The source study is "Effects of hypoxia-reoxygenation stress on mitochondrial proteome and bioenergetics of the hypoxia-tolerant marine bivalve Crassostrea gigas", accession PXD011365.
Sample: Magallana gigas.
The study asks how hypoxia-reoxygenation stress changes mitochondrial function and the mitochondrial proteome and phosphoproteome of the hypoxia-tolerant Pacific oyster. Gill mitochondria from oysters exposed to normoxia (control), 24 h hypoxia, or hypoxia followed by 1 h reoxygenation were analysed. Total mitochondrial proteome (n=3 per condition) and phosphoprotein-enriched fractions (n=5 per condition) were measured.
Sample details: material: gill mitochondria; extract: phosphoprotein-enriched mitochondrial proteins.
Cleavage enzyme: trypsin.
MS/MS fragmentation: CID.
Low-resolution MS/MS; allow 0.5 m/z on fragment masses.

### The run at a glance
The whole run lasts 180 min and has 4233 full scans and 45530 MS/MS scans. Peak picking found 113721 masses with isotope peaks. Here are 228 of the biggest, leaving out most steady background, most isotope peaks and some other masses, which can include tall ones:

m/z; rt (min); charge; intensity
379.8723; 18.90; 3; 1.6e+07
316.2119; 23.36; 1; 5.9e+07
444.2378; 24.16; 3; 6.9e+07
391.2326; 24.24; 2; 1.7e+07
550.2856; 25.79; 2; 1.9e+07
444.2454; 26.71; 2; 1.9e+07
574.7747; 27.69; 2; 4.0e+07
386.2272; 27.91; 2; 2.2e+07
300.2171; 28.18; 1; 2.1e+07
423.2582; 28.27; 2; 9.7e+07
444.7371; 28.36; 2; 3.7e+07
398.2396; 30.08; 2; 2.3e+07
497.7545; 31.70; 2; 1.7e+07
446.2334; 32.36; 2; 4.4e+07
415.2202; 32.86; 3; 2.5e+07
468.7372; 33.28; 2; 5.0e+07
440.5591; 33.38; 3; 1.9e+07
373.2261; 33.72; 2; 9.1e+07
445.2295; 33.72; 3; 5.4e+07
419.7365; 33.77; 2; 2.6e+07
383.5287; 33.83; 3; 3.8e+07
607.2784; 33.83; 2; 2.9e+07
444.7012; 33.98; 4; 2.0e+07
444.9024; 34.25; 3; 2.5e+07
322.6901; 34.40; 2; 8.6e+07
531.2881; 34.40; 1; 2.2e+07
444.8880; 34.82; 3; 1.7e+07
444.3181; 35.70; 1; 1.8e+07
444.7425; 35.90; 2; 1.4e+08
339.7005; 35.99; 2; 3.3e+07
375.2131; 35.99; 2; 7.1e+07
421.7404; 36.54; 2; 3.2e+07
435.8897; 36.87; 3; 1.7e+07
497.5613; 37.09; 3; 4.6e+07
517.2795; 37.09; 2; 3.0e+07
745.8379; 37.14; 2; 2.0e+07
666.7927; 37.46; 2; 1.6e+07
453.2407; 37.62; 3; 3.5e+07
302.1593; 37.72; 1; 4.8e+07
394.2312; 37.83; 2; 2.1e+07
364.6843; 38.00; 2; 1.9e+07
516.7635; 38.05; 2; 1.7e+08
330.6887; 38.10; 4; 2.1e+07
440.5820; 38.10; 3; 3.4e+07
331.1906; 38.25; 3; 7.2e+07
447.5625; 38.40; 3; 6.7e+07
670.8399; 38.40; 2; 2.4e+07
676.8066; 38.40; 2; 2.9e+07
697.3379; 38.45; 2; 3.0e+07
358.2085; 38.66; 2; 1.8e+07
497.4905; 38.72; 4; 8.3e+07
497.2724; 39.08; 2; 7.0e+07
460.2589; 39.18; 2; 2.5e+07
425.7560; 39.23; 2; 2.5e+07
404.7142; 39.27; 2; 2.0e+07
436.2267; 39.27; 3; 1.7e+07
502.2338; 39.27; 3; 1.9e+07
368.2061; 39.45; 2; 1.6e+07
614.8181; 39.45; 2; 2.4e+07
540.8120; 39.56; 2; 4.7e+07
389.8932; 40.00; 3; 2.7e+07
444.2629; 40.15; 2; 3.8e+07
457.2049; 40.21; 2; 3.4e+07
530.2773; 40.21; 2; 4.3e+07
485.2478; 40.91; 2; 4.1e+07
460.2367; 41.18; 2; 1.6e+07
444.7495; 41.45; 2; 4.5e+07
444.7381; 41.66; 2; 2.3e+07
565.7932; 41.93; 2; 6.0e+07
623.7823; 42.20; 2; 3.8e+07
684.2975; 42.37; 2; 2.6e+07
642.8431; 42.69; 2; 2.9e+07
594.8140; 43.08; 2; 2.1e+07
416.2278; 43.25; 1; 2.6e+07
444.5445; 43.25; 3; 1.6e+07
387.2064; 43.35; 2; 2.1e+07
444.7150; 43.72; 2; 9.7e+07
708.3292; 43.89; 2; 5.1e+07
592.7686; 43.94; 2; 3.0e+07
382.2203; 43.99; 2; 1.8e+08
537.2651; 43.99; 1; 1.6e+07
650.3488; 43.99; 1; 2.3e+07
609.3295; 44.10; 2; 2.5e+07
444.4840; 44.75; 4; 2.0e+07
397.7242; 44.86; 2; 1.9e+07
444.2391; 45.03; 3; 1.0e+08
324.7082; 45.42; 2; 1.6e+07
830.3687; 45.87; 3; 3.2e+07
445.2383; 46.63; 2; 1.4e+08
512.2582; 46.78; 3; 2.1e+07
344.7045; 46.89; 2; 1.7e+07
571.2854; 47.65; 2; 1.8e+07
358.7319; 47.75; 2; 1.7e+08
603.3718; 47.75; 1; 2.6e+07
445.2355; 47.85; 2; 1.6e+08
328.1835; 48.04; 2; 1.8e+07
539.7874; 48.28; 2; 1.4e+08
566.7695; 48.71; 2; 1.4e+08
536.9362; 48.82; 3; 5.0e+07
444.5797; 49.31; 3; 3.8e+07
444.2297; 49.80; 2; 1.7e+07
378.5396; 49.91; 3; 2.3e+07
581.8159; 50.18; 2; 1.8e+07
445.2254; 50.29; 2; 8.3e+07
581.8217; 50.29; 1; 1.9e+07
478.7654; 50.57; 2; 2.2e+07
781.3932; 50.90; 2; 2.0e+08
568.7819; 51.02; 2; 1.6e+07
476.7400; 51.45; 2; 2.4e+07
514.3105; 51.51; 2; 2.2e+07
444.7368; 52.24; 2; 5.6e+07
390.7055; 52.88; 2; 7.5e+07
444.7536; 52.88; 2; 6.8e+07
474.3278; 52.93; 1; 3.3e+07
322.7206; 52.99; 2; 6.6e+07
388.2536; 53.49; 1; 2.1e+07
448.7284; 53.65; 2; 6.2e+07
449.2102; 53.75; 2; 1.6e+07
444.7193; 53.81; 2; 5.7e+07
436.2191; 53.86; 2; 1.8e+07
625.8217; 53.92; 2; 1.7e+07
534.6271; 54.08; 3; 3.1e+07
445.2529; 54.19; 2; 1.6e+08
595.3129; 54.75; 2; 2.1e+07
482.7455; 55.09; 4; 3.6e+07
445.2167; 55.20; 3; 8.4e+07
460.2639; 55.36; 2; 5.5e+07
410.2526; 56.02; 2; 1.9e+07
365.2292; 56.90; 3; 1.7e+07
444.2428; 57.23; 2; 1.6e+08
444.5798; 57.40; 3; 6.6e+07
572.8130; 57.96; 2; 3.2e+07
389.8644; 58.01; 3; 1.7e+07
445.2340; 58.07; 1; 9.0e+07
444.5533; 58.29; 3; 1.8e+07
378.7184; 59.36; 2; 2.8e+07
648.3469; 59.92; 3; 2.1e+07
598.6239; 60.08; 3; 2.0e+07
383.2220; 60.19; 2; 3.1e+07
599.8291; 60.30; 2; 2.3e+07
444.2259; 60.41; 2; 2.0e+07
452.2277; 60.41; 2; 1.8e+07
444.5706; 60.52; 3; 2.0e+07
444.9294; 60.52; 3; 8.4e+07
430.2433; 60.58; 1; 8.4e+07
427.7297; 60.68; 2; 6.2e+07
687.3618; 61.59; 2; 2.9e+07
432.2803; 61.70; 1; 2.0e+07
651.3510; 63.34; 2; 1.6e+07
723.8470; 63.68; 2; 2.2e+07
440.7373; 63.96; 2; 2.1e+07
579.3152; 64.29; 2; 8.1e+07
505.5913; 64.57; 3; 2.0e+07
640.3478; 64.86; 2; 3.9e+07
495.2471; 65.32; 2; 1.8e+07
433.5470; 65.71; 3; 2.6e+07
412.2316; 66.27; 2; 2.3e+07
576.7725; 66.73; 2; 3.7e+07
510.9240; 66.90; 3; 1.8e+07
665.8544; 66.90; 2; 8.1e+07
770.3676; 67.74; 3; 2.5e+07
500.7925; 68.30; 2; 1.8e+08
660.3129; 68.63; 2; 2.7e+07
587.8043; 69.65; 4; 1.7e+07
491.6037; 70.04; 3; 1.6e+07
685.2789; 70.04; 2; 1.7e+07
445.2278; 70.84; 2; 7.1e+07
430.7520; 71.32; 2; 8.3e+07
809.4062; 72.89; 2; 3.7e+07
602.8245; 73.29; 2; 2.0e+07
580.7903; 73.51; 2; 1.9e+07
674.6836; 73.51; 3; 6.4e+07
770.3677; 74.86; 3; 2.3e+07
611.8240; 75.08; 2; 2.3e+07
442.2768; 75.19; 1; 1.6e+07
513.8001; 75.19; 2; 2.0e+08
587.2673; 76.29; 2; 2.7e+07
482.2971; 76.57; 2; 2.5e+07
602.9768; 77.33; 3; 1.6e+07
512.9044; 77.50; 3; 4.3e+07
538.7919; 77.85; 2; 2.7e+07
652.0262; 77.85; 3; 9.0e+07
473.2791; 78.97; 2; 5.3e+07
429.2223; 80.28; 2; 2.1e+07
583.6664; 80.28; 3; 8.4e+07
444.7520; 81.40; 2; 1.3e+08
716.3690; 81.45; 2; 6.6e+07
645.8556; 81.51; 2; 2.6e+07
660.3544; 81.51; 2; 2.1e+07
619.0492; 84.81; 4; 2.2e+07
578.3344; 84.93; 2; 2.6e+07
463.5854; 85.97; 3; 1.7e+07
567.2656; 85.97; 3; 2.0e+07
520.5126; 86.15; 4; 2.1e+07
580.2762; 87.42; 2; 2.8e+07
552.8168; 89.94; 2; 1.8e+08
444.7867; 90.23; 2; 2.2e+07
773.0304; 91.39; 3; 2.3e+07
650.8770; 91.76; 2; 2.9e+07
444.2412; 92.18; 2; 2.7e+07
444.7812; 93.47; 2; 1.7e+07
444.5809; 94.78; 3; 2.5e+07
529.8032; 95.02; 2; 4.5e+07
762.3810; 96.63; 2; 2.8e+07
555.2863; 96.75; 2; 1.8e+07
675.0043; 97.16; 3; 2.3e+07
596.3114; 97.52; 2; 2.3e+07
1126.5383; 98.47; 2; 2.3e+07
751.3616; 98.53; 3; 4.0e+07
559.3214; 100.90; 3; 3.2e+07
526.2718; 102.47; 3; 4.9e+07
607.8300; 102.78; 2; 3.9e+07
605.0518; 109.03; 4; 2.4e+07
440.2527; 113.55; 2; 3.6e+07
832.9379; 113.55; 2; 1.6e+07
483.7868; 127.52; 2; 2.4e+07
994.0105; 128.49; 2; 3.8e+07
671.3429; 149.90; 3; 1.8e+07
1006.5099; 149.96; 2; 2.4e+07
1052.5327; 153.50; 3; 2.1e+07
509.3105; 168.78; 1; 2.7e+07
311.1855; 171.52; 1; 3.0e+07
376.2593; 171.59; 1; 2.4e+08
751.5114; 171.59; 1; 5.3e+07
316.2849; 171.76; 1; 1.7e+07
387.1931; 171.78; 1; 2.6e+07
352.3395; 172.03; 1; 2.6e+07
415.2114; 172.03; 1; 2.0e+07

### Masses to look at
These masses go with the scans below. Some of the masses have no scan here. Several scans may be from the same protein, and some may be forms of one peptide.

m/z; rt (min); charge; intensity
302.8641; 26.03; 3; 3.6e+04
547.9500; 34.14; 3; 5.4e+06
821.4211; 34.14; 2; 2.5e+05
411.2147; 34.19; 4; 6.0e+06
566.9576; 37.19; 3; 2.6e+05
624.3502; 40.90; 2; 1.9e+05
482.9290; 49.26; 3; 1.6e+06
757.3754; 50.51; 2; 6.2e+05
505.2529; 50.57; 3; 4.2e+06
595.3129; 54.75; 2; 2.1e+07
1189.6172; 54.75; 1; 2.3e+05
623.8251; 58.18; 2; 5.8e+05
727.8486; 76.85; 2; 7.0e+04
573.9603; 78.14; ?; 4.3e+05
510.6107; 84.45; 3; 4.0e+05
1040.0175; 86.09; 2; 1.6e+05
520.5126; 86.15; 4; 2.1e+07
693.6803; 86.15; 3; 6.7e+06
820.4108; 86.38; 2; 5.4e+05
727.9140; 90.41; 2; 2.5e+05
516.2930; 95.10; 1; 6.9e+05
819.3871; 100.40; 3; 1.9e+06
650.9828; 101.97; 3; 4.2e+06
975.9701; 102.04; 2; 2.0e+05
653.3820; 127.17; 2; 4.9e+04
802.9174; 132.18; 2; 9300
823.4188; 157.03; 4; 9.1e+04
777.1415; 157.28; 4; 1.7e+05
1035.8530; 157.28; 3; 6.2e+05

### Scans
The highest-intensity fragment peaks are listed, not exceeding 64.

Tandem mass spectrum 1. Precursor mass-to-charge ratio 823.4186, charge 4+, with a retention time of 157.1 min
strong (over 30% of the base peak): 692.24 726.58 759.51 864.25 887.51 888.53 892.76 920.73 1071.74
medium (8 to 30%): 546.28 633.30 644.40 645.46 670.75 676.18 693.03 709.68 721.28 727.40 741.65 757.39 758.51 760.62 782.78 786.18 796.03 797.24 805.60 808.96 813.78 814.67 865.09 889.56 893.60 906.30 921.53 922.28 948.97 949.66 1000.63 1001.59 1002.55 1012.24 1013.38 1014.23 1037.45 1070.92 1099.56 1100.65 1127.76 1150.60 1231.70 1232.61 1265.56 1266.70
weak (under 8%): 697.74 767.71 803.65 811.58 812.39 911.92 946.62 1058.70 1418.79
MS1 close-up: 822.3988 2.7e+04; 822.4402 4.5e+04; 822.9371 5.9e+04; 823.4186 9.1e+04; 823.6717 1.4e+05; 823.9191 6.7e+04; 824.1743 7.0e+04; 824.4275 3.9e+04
Best match: (cam)-AELEKDYMIDWITNQVVQNITPDLEKK
Assignment confidence: outside chance, 30%
Other possibilities: something unlisted (favoured, 70%)
Protein: ATP synthase subunit b (A0A8W8J0D1, Magallana gigas), if the peptide is right
Fragment matches:
633.30 b10++
726.58 b11++
782.78 b12++
796.03 y20+++
813.78 y14++
864.25 y15++
888.53 y22+++ or b7-H2O
906.30 b7
920.73 y16++
1037.45 b8
1070.92 y18++
1127.76 y19++
1150.60 b9
1265.56 b10
1266.70 b10 13C

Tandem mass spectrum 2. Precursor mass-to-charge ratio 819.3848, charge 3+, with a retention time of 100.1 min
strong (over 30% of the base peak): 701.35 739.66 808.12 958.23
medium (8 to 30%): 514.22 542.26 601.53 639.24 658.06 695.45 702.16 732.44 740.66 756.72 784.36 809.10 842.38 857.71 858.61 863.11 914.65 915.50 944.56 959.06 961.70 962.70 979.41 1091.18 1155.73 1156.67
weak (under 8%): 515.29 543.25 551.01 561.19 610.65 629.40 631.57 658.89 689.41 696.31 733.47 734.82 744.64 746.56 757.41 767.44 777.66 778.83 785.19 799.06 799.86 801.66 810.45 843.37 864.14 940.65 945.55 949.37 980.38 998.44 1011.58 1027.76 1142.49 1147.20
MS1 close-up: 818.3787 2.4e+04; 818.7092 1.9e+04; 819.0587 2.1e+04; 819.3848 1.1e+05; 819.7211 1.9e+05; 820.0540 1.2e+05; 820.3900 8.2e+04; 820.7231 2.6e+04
Best match: (pyro)-QEDWSNVHYLTRPDLSQQEK
Assignment confidence: secure, 99%
Protein: ATP synthase subunit b (A0A8W8J0D1, Magallana gigas)
Fragment matches:
514.22 a4 or y4-H2O
542.26 b4
543.25 b4 13C
601.53 y10++
629.40 b5
639.24 y16+++
658.06 y11++
701.35 y17+++
732.44 y6
733.47 y6 13C
739.66 y12++
808.12 y13++
842.38 b7
843.37 b7 13C
857.71 y14++
863.11 b14++
914.65 y15++
944.56 y8
945.55 y8 13C
958.23 y16++
979.41 b8
980.38 b8 13C
1091.18 b18++
1142.49 b9
1155.73 b19++

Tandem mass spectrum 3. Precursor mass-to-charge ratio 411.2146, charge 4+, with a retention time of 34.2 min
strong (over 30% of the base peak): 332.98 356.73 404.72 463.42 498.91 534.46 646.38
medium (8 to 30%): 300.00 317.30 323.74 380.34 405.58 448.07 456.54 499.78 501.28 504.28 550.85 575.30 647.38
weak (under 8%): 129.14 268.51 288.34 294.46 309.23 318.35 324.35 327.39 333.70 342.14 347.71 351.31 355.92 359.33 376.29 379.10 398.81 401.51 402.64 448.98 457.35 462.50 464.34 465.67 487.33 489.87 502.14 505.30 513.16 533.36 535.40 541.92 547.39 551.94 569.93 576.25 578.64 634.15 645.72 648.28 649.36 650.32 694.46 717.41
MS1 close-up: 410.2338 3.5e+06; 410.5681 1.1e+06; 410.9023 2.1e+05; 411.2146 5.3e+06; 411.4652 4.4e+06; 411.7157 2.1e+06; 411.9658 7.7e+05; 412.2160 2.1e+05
Best match: KDHISAC(cam)IAAAQQTK
Assignment confidence: secure, 99%
Protein: ATP synthase subunit b (A0A8W8J0D1, Magallana gigas)
Fragment matches:
129.14 y1-H2O
323.74 y6++
332.98 b9+++
356.73 b10+++
376.29 y3
380.34 b11+++
463.42 b8++
498.91 b9++
504.28 y4
505.30 y4 13C
534.46 b10++
569.93 b11++
575.30 y5
576.25 y5 13C
646.38 y6
647.38 y6 13C
717.41 y7

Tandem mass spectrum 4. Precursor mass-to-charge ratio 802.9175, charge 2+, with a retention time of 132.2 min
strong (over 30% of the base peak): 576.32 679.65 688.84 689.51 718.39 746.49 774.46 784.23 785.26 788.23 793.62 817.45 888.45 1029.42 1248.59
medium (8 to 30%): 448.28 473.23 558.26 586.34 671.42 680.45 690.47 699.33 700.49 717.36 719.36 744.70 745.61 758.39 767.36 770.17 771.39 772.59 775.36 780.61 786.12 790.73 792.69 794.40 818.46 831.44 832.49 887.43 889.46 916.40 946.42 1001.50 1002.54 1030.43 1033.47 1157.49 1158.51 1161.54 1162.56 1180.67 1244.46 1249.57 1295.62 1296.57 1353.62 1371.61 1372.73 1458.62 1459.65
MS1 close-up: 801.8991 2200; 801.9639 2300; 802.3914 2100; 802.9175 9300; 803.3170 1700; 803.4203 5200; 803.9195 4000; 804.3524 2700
Best match: N(deam)IQSC(cam)LAQLQTLSK
Assignment confidence: secure, 98%
Protein: ATP synthase subunit b (A0A8W8J0D1, Magallana gigas)
Fragment matches:
448.28 y4
558.26 y5-H2O
576.32 y5
688.84 y12++
699.33 b6-H2O
717.36 b6
745.61 y13++
788.23 b7
793.62 precursor-H2O++
817.45 y7
818.46 y7 13C
888.45 y8
889.46 y8 13C
916.40 b8
1001.50 y9
1002.54 y9 13C
1029.42 b9
1030.43 b9 13C
1157.49 b10
1158.51 b10 13C
1161.54 y10
1162.56 y10 13C
1248.59 y11
1249.57 y11 13C
1353.62 b12-H2O
1371.61 b12
1458.62 b13
1459.65 b13 13C

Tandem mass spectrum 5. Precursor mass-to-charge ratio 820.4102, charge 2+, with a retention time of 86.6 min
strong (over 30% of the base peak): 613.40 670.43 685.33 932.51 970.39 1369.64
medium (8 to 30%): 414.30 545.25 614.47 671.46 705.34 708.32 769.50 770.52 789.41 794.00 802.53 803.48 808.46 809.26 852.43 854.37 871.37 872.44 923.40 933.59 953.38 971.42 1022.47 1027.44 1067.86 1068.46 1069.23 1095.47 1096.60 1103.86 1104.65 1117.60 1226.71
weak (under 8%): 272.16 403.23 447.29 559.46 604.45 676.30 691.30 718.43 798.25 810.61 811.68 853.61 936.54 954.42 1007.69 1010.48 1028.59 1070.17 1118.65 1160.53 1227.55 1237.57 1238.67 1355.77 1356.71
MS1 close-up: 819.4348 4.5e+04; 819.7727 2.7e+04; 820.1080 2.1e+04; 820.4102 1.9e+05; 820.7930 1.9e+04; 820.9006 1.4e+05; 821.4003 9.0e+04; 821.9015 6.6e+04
Best match: (cam)-LNEMYYVGPIQQK
Assignment confidence: favoured, 70%
Other possibilities: something unlisted (outside chance, 30%)
Protein: ATP synthase subunit b (A0A8W8J0D1, Magallana gigas), if the peptide is right
Fragment matches:
403.23 y3
414.30 b3
545.25 b4
613.40 y5
614.47 y5 13C
670.43 y6
671.46 y6 13C
691.30 b5-NH3
708.32 b5
769.50 y7
770.52 y7 13C
854.37 b6-NH3
871.37 b6
872.44 b6 13C
932.51 y8
933.59 y8 13C
953.38 b7-NH3
954.42 b7-NH3 13C
970.39 b7
971.42 b7 13C
1010.48 b8-NH3
1027.44 b8
1028.59 b8 13C
1095.47 y9
1096.60 y9 13C
1226.71 y10
1227.55 y10 13C
1237.57 b10
1238.67 b10 13C
1355.77 y11
1356.71 y11 13C

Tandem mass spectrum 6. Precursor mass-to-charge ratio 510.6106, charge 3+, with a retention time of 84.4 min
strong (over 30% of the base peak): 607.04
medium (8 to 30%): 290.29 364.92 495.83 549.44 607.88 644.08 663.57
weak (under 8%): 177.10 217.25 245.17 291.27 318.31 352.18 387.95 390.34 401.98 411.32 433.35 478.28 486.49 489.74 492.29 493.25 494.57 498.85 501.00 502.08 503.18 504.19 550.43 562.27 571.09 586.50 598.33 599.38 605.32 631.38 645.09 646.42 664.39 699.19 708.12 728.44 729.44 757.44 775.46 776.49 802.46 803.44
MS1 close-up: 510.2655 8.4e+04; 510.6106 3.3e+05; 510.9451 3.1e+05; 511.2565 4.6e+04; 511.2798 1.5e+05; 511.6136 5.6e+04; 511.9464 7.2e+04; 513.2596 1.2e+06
Best match: (cam)-FLDNRVPQLTNR
Assignment confidence: probable, 85%
Other possibilities: something unlisted (outside chance, 15%)
Protein: ATP synthase subunit b (A0A8W8J0D1, Magallana gigas)
Fragment matches:
177.10 a1
290.29 a2
318.31 b2
352.18 b5++
364.92 y6++
390.34 y3
401.98 b6++
492.29 y8++
503.18 y4
549.44 y9++
607.04 y10++
663.57 y11++
728.44 y6
729.44 y6 13C
802.46 b6
803.44 b6 13C

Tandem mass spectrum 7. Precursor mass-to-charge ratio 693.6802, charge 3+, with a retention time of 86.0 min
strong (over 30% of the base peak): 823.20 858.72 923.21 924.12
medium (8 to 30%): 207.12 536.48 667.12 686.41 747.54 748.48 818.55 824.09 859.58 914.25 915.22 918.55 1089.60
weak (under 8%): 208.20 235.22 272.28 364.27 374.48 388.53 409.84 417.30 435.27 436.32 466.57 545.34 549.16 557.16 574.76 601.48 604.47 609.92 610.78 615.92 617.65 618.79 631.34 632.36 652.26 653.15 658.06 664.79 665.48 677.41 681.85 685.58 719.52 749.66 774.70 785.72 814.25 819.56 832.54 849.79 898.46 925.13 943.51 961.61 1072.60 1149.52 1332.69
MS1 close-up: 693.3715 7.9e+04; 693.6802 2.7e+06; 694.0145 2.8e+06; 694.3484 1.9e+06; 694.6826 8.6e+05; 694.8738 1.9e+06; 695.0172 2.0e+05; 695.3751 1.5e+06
Best match: SFEAPEDEKDIAPFDLKK
Assignment confidence: secure, 99%
Protein: ATP synthase subunit b (A0A8W8J0D1, Magallana gigas)
Fragment matches:
207.12 a2
235.22 b2
364.27 b3
374.48 y6++
388.53 y3
409.84 y7++
417.30 b4-H2O
435.27 b4
436.32 b4 13C
574.76 b10++
631.34 b11++
667.12 b12++
747.54 y6
748.48 y6 13C
774.70 y13++
818.55 y7
819.56 y7 13C
823.20 y14++
858.72 y15++
914.25 y16-H2O++
923.21 y16++
1332.69 b12

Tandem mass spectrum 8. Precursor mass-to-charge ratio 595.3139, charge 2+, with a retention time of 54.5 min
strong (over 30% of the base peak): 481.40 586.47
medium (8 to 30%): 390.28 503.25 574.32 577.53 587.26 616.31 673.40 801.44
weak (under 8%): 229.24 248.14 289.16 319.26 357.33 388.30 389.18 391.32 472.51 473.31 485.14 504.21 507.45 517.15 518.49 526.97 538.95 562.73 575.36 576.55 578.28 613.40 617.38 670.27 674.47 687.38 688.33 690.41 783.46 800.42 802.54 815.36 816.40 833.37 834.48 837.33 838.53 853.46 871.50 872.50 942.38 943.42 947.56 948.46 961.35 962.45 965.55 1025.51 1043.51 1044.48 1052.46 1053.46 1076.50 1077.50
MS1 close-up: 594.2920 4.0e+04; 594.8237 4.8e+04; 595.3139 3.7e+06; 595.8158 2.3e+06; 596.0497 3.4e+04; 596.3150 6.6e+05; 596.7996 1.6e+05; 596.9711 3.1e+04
Best match: LDC(cam)QVALAATK
Assignment confidence: secure, 99%
Protein: ATP synthase subunit b (A0A8W8J0D1, Magallana gigas)
Fragment matches:
229.24 b2
248.14 y2
319.26 y3
389.18 b3
390.28 y4
391.32 y4 13C
481.40 y9++
503.25 y5
504.21 y5 13C
517.15 b4
538.95 y10++
574.32 y6
575.36 y6 13C
586.47 precursor-H2O++
616.31 b5
617.38 b5 13C
670.27 b6-NH3
673.40 y7
674.47 y7 13C
687.38 b6
688.33 b6 13C
800.42 b7
801.44 y8
802.54 y8 13C
871.50 b8
872.50 b8 13C
942.38 b9
1025.51 b10-H2O
1043.51 b10
1044.48 b10 13C
1076.50 y10
1077.50 y10 13C

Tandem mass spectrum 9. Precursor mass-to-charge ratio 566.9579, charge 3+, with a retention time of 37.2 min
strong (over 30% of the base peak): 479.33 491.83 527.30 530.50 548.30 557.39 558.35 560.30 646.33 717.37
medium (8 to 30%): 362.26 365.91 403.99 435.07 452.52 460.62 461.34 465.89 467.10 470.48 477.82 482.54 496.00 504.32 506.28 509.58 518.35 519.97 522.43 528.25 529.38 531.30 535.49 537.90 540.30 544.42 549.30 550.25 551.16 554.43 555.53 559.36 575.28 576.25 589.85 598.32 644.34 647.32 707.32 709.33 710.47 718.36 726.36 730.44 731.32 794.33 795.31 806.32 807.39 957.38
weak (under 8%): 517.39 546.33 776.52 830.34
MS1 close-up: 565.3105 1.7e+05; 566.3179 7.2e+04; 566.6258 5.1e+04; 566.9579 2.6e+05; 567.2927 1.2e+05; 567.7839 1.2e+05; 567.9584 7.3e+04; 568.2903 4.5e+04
Against scan 3, this peptide measures about 57.02 Da heavier. Shared peaks include that scan's y4, y5, y6 and y7. Moved by the same mass, divided by the ion's charge: scan 3's b8++ to 491.83, b9++ to 527.30, b11++ to 598.32.
Best match: (cam)-KDHISAC(cam)IAAAQQTK
Assignment confidence: favoured, 65%
Other possibilities: something unlisted (outside chance, 35%)
Protein: ATP synthase subunit b (A0A8W8J0D1, Magallana gigas), if the peptide is right
Fragment matches:
491.83 b8++
496.00 y9++
504.32 y4
527.30 b9++
551.16 b4
575.28 y5
598.32 b11++
646.33 y6
647.32 y6 13C
709.33 b6
717.37 y7
718.36 y7 13C
726.36 b13++
830.34 y8

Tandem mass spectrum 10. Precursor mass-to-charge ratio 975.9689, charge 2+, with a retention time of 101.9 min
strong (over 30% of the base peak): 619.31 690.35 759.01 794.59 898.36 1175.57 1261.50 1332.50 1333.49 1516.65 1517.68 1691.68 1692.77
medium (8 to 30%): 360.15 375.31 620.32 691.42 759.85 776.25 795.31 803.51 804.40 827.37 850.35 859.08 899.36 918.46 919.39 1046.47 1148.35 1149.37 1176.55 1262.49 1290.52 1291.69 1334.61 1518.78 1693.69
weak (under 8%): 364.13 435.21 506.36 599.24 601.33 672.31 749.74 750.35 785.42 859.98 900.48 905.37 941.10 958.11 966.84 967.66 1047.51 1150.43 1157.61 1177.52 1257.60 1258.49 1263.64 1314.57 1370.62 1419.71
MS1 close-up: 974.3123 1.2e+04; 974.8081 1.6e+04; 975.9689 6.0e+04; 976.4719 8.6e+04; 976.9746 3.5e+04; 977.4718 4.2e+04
Against scan 7, this peptide measures about 128.10 Da lighter. The peaks in common include that scan's b3, b4 and b12. Shifted by that mass, divided by the ion's charge: scan 7's y6 to 619.31 (y5 here), y7 to 690.35 (y6 here), y14++ to 759.01 (y13++ here), y15++ to 794.59 (y14++ here), y16++ to 859.08 (y15++ here).
Best match: SFEAPEDEKDIAPFDLK
Assignment confidence: secure, 99%
Protein: ATP synthase subunit b (A0A8W8J0D1, Magallana gigas)
Fragment matches:
364.13 b3
375.31 y3
435.21 b4
601.33 y5-H2O
619.31 y5
620.32 y5 13C
672.31 y6-H2O
690.35 y6
691.42 y6 13C
759.01 y13++
776.25 b7
785.42 y7-H2O
794.59 y14++
803.51 y7
804.40 y7 13C
859.08 y15++
905.37 b8
918.46 y8
919.39 y8 13C
966.84 precursor-H2O++
1046.47 y9
1047.51 y9 13C
1148.35 b10
1149.37 b10 13C
1157.61 y10-H2O
1175.57 y10
1176.55 y10 13C
1261.50 b11
1262.49 b11 13C
1290.52 y11
1291.69 y11 13C
1314.57 b12-H2O
1332.50 b12
1333.49 b12 13C
1419.71 y12
1516.65 y13
1517.68 y13 13C
1691.68 b15
1692.77 b15 13C

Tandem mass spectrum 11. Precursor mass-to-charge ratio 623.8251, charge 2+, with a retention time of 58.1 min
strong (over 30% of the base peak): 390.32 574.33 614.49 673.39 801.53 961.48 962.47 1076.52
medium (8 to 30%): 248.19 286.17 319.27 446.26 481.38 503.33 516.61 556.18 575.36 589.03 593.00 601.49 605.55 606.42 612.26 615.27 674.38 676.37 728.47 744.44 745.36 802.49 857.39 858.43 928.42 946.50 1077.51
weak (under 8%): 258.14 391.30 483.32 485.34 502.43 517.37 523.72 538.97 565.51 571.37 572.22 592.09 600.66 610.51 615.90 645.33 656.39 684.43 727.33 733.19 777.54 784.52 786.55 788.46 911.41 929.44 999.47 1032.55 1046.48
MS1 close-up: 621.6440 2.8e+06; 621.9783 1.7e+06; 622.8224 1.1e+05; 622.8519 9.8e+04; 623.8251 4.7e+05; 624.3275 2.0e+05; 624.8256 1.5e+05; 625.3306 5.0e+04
Relative to scan 8, the neutral mass is about 57.02 Da heavier. The peaks in common include scan 8's y3, y4, y5, y7, y8, y9++, y10 and y10++. Moved by the same mass: scan 8's b2 to 286.17, b3 to 446.26, b6 to 744.44, b7 to 857.39, b8 to 928.42.
Best match: (cam)-LDC(cam)QVALAATK
Assignment confidence: probable, 85%
Other possibilities: something unlisted (outside chance, 15%)
Protein: ATP synthase subunit b (A0A8W8J0D1, Magallana gigas)
Fragment matches:
248.19 y2
258.14 a2
286.17 b2
319.27 y3
390.32 y4
391.30 y4 13C
446.26 b3
481.38 y9++
485.34 y5-H2O
503.33 y5
538.97 y10++
556.18 b4-H2O
574.33 y6 or b4
614.49 precursor-H2O++
645.33 a5
673.39 y7
674.38 y7 13C
727.33 b6-NH3
744.44 b6
745.36 b6 13C
784.52 y8-NH3
801.53 y8
802.49 y8 13C
857.39 b7
858.43 b7 13C
911.41 b8-NH3
928.42 b8
929.44 b8 13C
961.48 y9
962.47 y9 13C
999.47 b9
1076.52 y10
1077.51 y10 13C

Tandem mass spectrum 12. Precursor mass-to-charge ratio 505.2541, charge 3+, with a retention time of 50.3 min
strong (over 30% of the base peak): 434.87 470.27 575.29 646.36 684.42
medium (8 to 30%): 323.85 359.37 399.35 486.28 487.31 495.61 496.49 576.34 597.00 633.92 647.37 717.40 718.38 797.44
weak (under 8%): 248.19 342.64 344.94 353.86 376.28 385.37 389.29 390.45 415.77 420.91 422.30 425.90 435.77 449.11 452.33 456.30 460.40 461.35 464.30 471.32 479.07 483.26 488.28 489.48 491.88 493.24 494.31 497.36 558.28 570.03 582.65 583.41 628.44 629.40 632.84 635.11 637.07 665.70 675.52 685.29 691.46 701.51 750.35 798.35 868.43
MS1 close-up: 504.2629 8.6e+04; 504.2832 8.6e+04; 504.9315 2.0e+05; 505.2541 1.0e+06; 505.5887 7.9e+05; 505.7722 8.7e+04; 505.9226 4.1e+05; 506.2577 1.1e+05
Relative to scan 3, the neutral mass is about 128.09 Da lighter. Shared peaks include scan 3's y3, y5, y6, y6++ and y7. Shifted by that mass, divided by the ion's charge: that scan's b8++ to 399.35 (b7++ here), b9++ to 434.87 (b8++ here), b10++ to 470.27 (b9++ here).
Best match: DHISAC(cam)IAAAQQTK
Assignment confidence: secure, 99%
Protein: ATP synthase subunit b (A0A8W8J0D1, Magallana gigas)
Fragment matches:
248.19 y2
323.85 y6++
359.37 y7++
376.28 y3
399.35 b7++
415.77 y8++
434.87 b8++
470.27 b9++
486.28 y4-H2O
495.61 y9++
558.28 y5-NH3
575.29 y5
576.34 y5 13C
629.40 y6-NH3
633.92 b12++
646.36 y6
647.37 y6 13C
684.42 b13++ or b6
717.40 y7
718.38 y7 13C
797.44 b7
798.35 b7 13C
868.43 b8

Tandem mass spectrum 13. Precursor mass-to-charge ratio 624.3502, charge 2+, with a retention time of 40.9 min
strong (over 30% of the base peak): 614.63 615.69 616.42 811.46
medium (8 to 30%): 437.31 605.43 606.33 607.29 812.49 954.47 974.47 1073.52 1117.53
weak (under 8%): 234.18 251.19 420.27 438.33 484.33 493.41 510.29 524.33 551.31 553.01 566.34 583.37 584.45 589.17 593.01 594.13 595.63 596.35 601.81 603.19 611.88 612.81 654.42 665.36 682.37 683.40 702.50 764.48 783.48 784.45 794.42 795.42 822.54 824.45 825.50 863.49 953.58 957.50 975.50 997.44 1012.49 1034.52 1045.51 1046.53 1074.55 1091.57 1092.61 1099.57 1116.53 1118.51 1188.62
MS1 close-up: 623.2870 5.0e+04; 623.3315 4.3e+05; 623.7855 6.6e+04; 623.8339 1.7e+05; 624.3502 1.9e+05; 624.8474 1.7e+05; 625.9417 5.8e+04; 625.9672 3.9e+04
Best match: RGGNVVVEYVR
Assignment confidence: probable, 90%
Protein: ATP synthase subunit b (A0A8W8J0D1, Magallana gigas)
Fragment matches:
420.27 y3-NH3
437.31 y3
438.33 y3 13C
484.33 b5
583.37 b6
615.69 precursor-H2O++
654.42 a7
682.37 b7
683.40 b7 13C
764.48 y6
783.48 a8
794.42 b8-NH3
795.42 b8-NH3 13C
811.46 b8
812.49 b8 13C
863.49 y7
957.50 b9-NH3
974.47 b9
975.50 b9 13C
1034.52 y9
1073.52 b10
1091.57 y10
1092.61 y10 13C

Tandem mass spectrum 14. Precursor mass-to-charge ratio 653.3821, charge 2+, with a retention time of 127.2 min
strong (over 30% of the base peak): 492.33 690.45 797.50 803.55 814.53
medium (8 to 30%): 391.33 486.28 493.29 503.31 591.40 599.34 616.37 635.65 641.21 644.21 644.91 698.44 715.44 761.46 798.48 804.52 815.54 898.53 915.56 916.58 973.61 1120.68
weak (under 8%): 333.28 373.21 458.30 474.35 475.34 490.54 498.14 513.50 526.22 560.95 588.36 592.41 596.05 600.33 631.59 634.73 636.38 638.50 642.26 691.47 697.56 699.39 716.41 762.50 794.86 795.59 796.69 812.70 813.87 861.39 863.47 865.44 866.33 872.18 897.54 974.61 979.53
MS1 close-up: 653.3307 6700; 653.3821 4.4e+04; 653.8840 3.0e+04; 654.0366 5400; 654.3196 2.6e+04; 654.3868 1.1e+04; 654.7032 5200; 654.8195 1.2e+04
Best match: ANFGLLVVTPFK
Assignment confidence: secure, 99%
Protein: SURF1-like protein (A0A8W8L5K7, Magallana gigas)
Fragment matches:
333.28 b3
373.21 b4-NH3
391.33 y3
474.35 y4-H2O
486.28 b5-NH3
492.33 y4
493.29 y4 13C
503.31 b5
560.95 y10++
588.36 a6
591.40 y5
592.41 y5 13C
599.34 b6-NH3
600.33 b6-NH3 13C
616.37 b6
644.21 precursor-H2O++
690.45 y6
691.47 y6 13C
698.44 b7-NH3
699.39 b7-NH3 13C
715.44 b7
716.41 b7 13C
797.50 b8-NH3
798.48 b8-NH3 13C
803.55 y7
804.52 y7 13C
814.53 b8
815.54 b8 13C
897.54 b9-H2O
898.53 b9-NH3
915.56 b9
916.58 y8
973.61 y9
974.61 y9 13C
1120.68 y10

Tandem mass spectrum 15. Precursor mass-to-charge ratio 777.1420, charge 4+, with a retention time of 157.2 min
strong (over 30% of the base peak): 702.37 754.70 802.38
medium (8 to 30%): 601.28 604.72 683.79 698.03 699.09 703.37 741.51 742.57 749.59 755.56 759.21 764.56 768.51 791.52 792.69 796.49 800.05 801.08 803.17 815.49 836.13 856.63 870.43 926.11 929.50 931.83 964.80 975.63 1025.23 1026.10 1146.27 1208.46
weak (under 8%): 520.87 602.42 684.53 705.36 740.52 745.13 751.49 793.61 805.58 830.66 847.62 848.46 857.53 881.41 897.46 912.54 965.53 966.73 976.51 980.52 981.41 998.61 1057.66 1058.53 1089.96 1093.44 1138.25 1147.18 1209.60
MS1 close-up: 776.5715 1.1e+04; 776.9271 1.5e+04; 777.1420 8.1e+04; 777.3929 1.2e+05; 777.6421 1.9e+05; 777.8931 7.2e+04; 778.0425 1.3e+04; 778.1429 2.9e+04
Best match: AELEKDYMIDWITNQVVQNITPDLEK
Assignment confidence: secure, 99%
Protein: ATP synthase subunit b (A0A8W8J0D1, Magallana gigas)
Fragment matches:
601.28 y5
602.42 y5 13C
604.72 b10++
698.03 b11++
702.37 y6
703.37 y6 13C
749.59 y13++
754.70 b12++
800.05 y14++
815.49 y7
856.63 y15++
912.54 y8-NH3
926.11 b15++
929.50 y8
975.63 b16++
980.52 b8
1025.23 b17++
1057.66 y9
1058.53 y9 13C
1093.44 b9
1146.27 b19++
1208.46 b10
1209.60 b10 13C

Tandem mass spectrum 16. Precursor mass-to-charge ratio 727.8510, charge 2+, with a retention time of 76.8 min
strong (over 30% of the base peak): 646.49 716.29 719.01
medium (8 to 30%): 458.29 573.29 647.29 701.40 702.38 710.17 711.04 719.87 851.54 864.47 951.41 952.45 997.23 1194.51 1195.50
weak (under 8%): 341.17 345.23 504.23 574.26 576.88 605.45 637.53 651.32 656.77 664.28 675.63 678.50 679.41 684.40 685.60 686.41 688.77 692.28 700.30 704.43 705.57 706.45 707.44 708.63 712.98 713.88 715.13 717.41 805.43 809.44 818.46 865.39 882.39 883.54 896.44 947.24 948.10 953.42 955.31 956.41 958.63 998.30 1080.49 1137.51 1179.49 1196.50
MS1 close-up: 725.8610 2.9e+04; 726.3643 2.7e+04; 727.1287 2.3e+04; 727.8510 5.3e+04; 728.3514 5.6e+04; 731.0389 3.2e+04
Best match: YPGGESYQDLVAR
Assignment confidence: secure, 99%
Protein: 6-phosphofructo-2-kinase/fructose-2, 6-biphosphatase 3 (CGI_10022832, K1QSQ6, Magallana gigas)
Fragment matches:
345.23 y3
458.29 y4
504.23 b5
573.29 y5
574.26 y5 13C
646.49 y12++
684.40 y6-NH3
701.40 y6
702.38 y6 13C
719.01 precursor-H2O++
864.47 y7
882.39 b8
951.41 y8
952.45 y8 13C
997.23 b9
998.30 b9 13C
1080.49 y9
1137.51 y10
1194.51 y11
1195.50 y11 13C

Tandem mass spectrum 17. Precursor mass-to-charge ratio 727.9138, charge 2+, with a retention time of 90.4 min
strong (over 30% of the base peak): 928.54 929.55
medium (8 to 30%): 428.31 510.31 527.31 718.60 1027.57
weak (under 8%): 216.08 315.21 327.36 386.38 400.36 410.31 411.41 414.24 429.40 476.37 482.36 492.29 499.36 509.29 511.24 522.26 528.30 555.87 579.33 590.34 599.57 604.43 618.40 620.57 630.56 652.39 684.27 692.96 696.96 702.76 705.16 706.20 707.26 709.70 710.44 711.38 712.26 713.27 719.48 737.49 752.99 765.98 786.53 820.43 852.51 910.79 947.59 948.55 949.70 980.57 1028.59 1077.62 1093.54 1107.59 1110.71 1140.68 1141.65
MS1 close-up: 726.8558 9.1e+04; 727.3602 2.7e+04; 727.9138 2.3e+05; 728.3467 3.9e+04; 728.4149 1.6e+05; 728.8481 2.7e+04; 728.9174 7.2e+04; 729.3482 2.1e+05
Best match: TNVLVPLQEINSK
Assignment confidence: secure, 99%
Protein: Uncharacterized protein (CGI_10003224, K1QJH7, Magallana gigas)
Fragment matches:
216.08 b2
315.21 b3
428.31 b4
429.40 b4 13C
499.36 a5
509.29 b5-H2O
510.31 b5-NH3
511.24 b5-NH3 13C
527.31 b5
528.30 b5 13C
620.57 y11++
928.54 y8
929.55 y8 13C
1027.57 y9
1028.59 y9 13C
1140.68 y10
1141.65 y10 13C

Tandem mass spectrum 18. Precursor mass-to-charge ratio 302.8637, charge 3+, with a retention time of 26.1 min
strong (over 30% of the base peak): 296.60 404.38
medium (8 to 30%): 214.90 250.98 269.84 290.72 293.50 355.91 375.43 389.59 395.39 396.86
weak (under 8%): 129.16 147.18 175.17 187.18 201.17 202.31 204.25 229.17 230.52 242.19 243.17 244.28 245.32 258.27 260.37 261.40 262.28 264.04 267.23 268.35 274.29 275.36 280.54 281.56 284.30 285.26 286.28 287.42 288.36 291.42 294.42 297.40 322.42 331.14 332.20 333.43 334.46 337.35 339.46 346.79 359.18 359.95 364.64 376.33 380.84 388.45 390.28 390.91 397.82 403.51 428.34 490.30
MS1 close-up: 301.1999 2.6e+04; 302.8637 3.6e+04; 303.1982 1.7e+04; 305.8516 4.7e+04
Best match: VPLHTVIK
Assignment confidence: uncertain, 55%
Other possibilities: something unlisted (uncertain, 45%)
Protein: 6-phosphofructo-2-kinase/fructose-2, 6-biphosphatase 3 (CGI_10022832, K1QSQ6, Magallana gigas), if the peptide is right
Fragment matches:
147.18 y1
269.84 y7+++
355.91 y6++
359.18 y3
395.39 y7-H2O++
404.38 y7++

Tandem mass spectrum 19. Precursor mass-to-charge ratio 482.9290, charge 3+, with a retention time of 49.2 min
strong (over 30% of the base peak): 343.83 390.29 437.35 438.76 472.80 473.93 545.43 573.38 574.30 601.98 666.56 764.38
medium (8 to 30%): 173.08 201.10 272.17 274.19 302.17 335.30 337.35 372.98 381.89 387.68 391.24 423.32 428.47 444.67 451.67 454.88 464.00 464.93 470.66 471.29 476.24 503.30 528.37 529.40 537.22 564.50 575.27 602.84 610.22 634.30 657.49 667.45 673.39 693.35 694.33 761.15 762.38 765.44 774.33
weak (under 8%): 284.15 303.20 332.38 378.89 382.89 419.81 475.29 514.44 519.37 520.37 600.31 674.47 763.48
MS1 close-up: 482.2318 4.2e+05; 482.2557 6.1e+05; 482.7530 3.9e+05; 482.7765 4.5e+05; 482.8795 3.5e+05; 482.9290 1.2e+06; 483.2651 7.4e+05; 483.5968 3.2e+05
Best match: unknown

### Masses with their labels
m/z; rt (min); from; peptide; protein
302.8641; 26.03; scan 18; VPLHTVIK (uncertain); 6-phosphofructo-2-kinase/fructose-2, 6-biphosphatase 3 (K1QSQ6), if the peptide is right
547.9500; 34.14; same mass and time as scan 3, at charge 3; KDHISAC(cam)IAAAQQTK; ATP synthase subunit b (A0A8W8J0D1)
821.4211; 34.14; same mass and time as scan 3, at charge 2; KDHISAC(cam)IAAAQQTK; ATP synthase subunit b (A0A8W8J0D1)
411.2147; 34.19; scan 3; KDHISAC(cam)IAAAQQTK; ATP synthase subunit b (A0A8W8J0D1)
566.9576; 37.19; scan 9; (cam)-KDHISAC(cam)IAAAQQTK (uncertain); ATP synthase subunit b (A0A8W8J0D1), if the peptide is right
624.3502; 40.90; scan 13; RGGNVVVEYVR; ATP synthase subunit b (A0A8W8J0D1)
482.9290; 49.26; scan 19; unlabelled; -
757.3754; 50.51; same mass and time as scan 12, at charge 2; DHISAC(cam)IAAAQQTK; ATP synthase subunit b (A0A8W8J0D1)
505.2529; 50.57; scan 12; DHISAC(cam)IAAAQQTK; ATP synthase subunit b (A0A8W8J0D1)
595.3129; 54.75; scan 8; LDC(cam)QVALAATK; ATP synthase subunit b (A0A8W8J0D1)
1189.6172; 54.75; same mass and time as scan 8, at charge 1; LDC(cam)QVALAATK; ATP synthase subunit b (A0A8W8J0D1)
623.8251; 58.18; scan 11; (cam)-LDC(cam)QVALAATK; ATP synthase subunit b (A0A8W8J0D1)
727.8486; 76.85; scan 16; YPGGESYQDLVAR; 6-phosphofructo-2-kinase/fructose-2, 6-biphosphatase 3 (K1QSQ6)
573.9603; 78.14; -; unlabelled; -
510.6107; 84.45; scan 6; (cam)-FLDNRVPQLTNR; ATP synthase subunit b (A0A8W8J0D1)
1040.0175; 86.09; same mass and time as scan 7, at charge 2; SFEAPEDEKDIAPFDLKK; ATP synthase subunit b (A0A8W8J0D1)
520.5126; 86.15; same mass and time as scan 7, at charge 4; SFEAPEDEKDIAPFDLKK; ATP synthase subunit b (A0A8W8J0D1)
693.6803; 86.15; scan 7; SFEAPEDEKDIAPFDLKK; ATP synthase subunit b (A0A8W8J0D1)
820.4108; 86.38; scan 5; (cam)-LNEMYYVGPIQQK (uncertain); ATP synthase subunit b (A0A8W8J0D1), if the peptide is right
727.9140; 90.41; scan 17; TNVLVPLQEINSK; Uncharacterized protein (K1QJH7)
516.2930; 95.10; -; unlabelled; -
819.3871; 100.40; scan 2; (pyro)-QEDWSNVHYLTRPDLSQQEK; ATP synthase subunit b (A0A8W8J0D1)
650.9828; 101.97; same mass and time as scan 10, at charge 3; SFEAPEDEKDIAPFDLK; ATP synthase subunit b (A0A8W8J0D1)
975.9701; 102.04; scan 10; SFEAPEDEKDIAPFDLK; ATP synthase subunit b (A0A8W8J0D1)
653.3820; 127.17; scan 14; ANFGLLVVTPFK; SURF1-like protein (A0A8W8L5K7)
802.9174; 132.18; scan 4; N(deam)IQSC(cam)LAQLQTLSK; ATP synthase subunit b (A0A8W8J0D1)
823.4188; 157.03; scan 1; (cam)-AELEKDYMIDWITNQVVQNITPDLEKK (only a guess); ATP synthase subunit b (A0A8W8J0D1), if the peptide is right
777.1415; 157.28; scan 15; AELEKDYMIDWITNQVVQNITPDLEK; ATP synthase subunit b (A0A8W8J0D1)
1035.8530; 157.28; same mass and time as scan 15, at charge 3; AELEKDYMIDWITNQVVQNITPDLEK; ATP synthase subunit b (A0A8W8J0D1)

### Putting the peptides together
- Scans 2, 3, 4, 6, 7, 8, 10, 11, 12, 13 and 15: 10 peptides of ATP synthase subunit b (A0A8W8J0D1, Magallana gigas). These scans cover residues 72-91, 114-124, 138-155, 254-265, 279-293, 333-369 and 371-384 of its 388 residues. Scans 1, 5 and 9 may belong here too.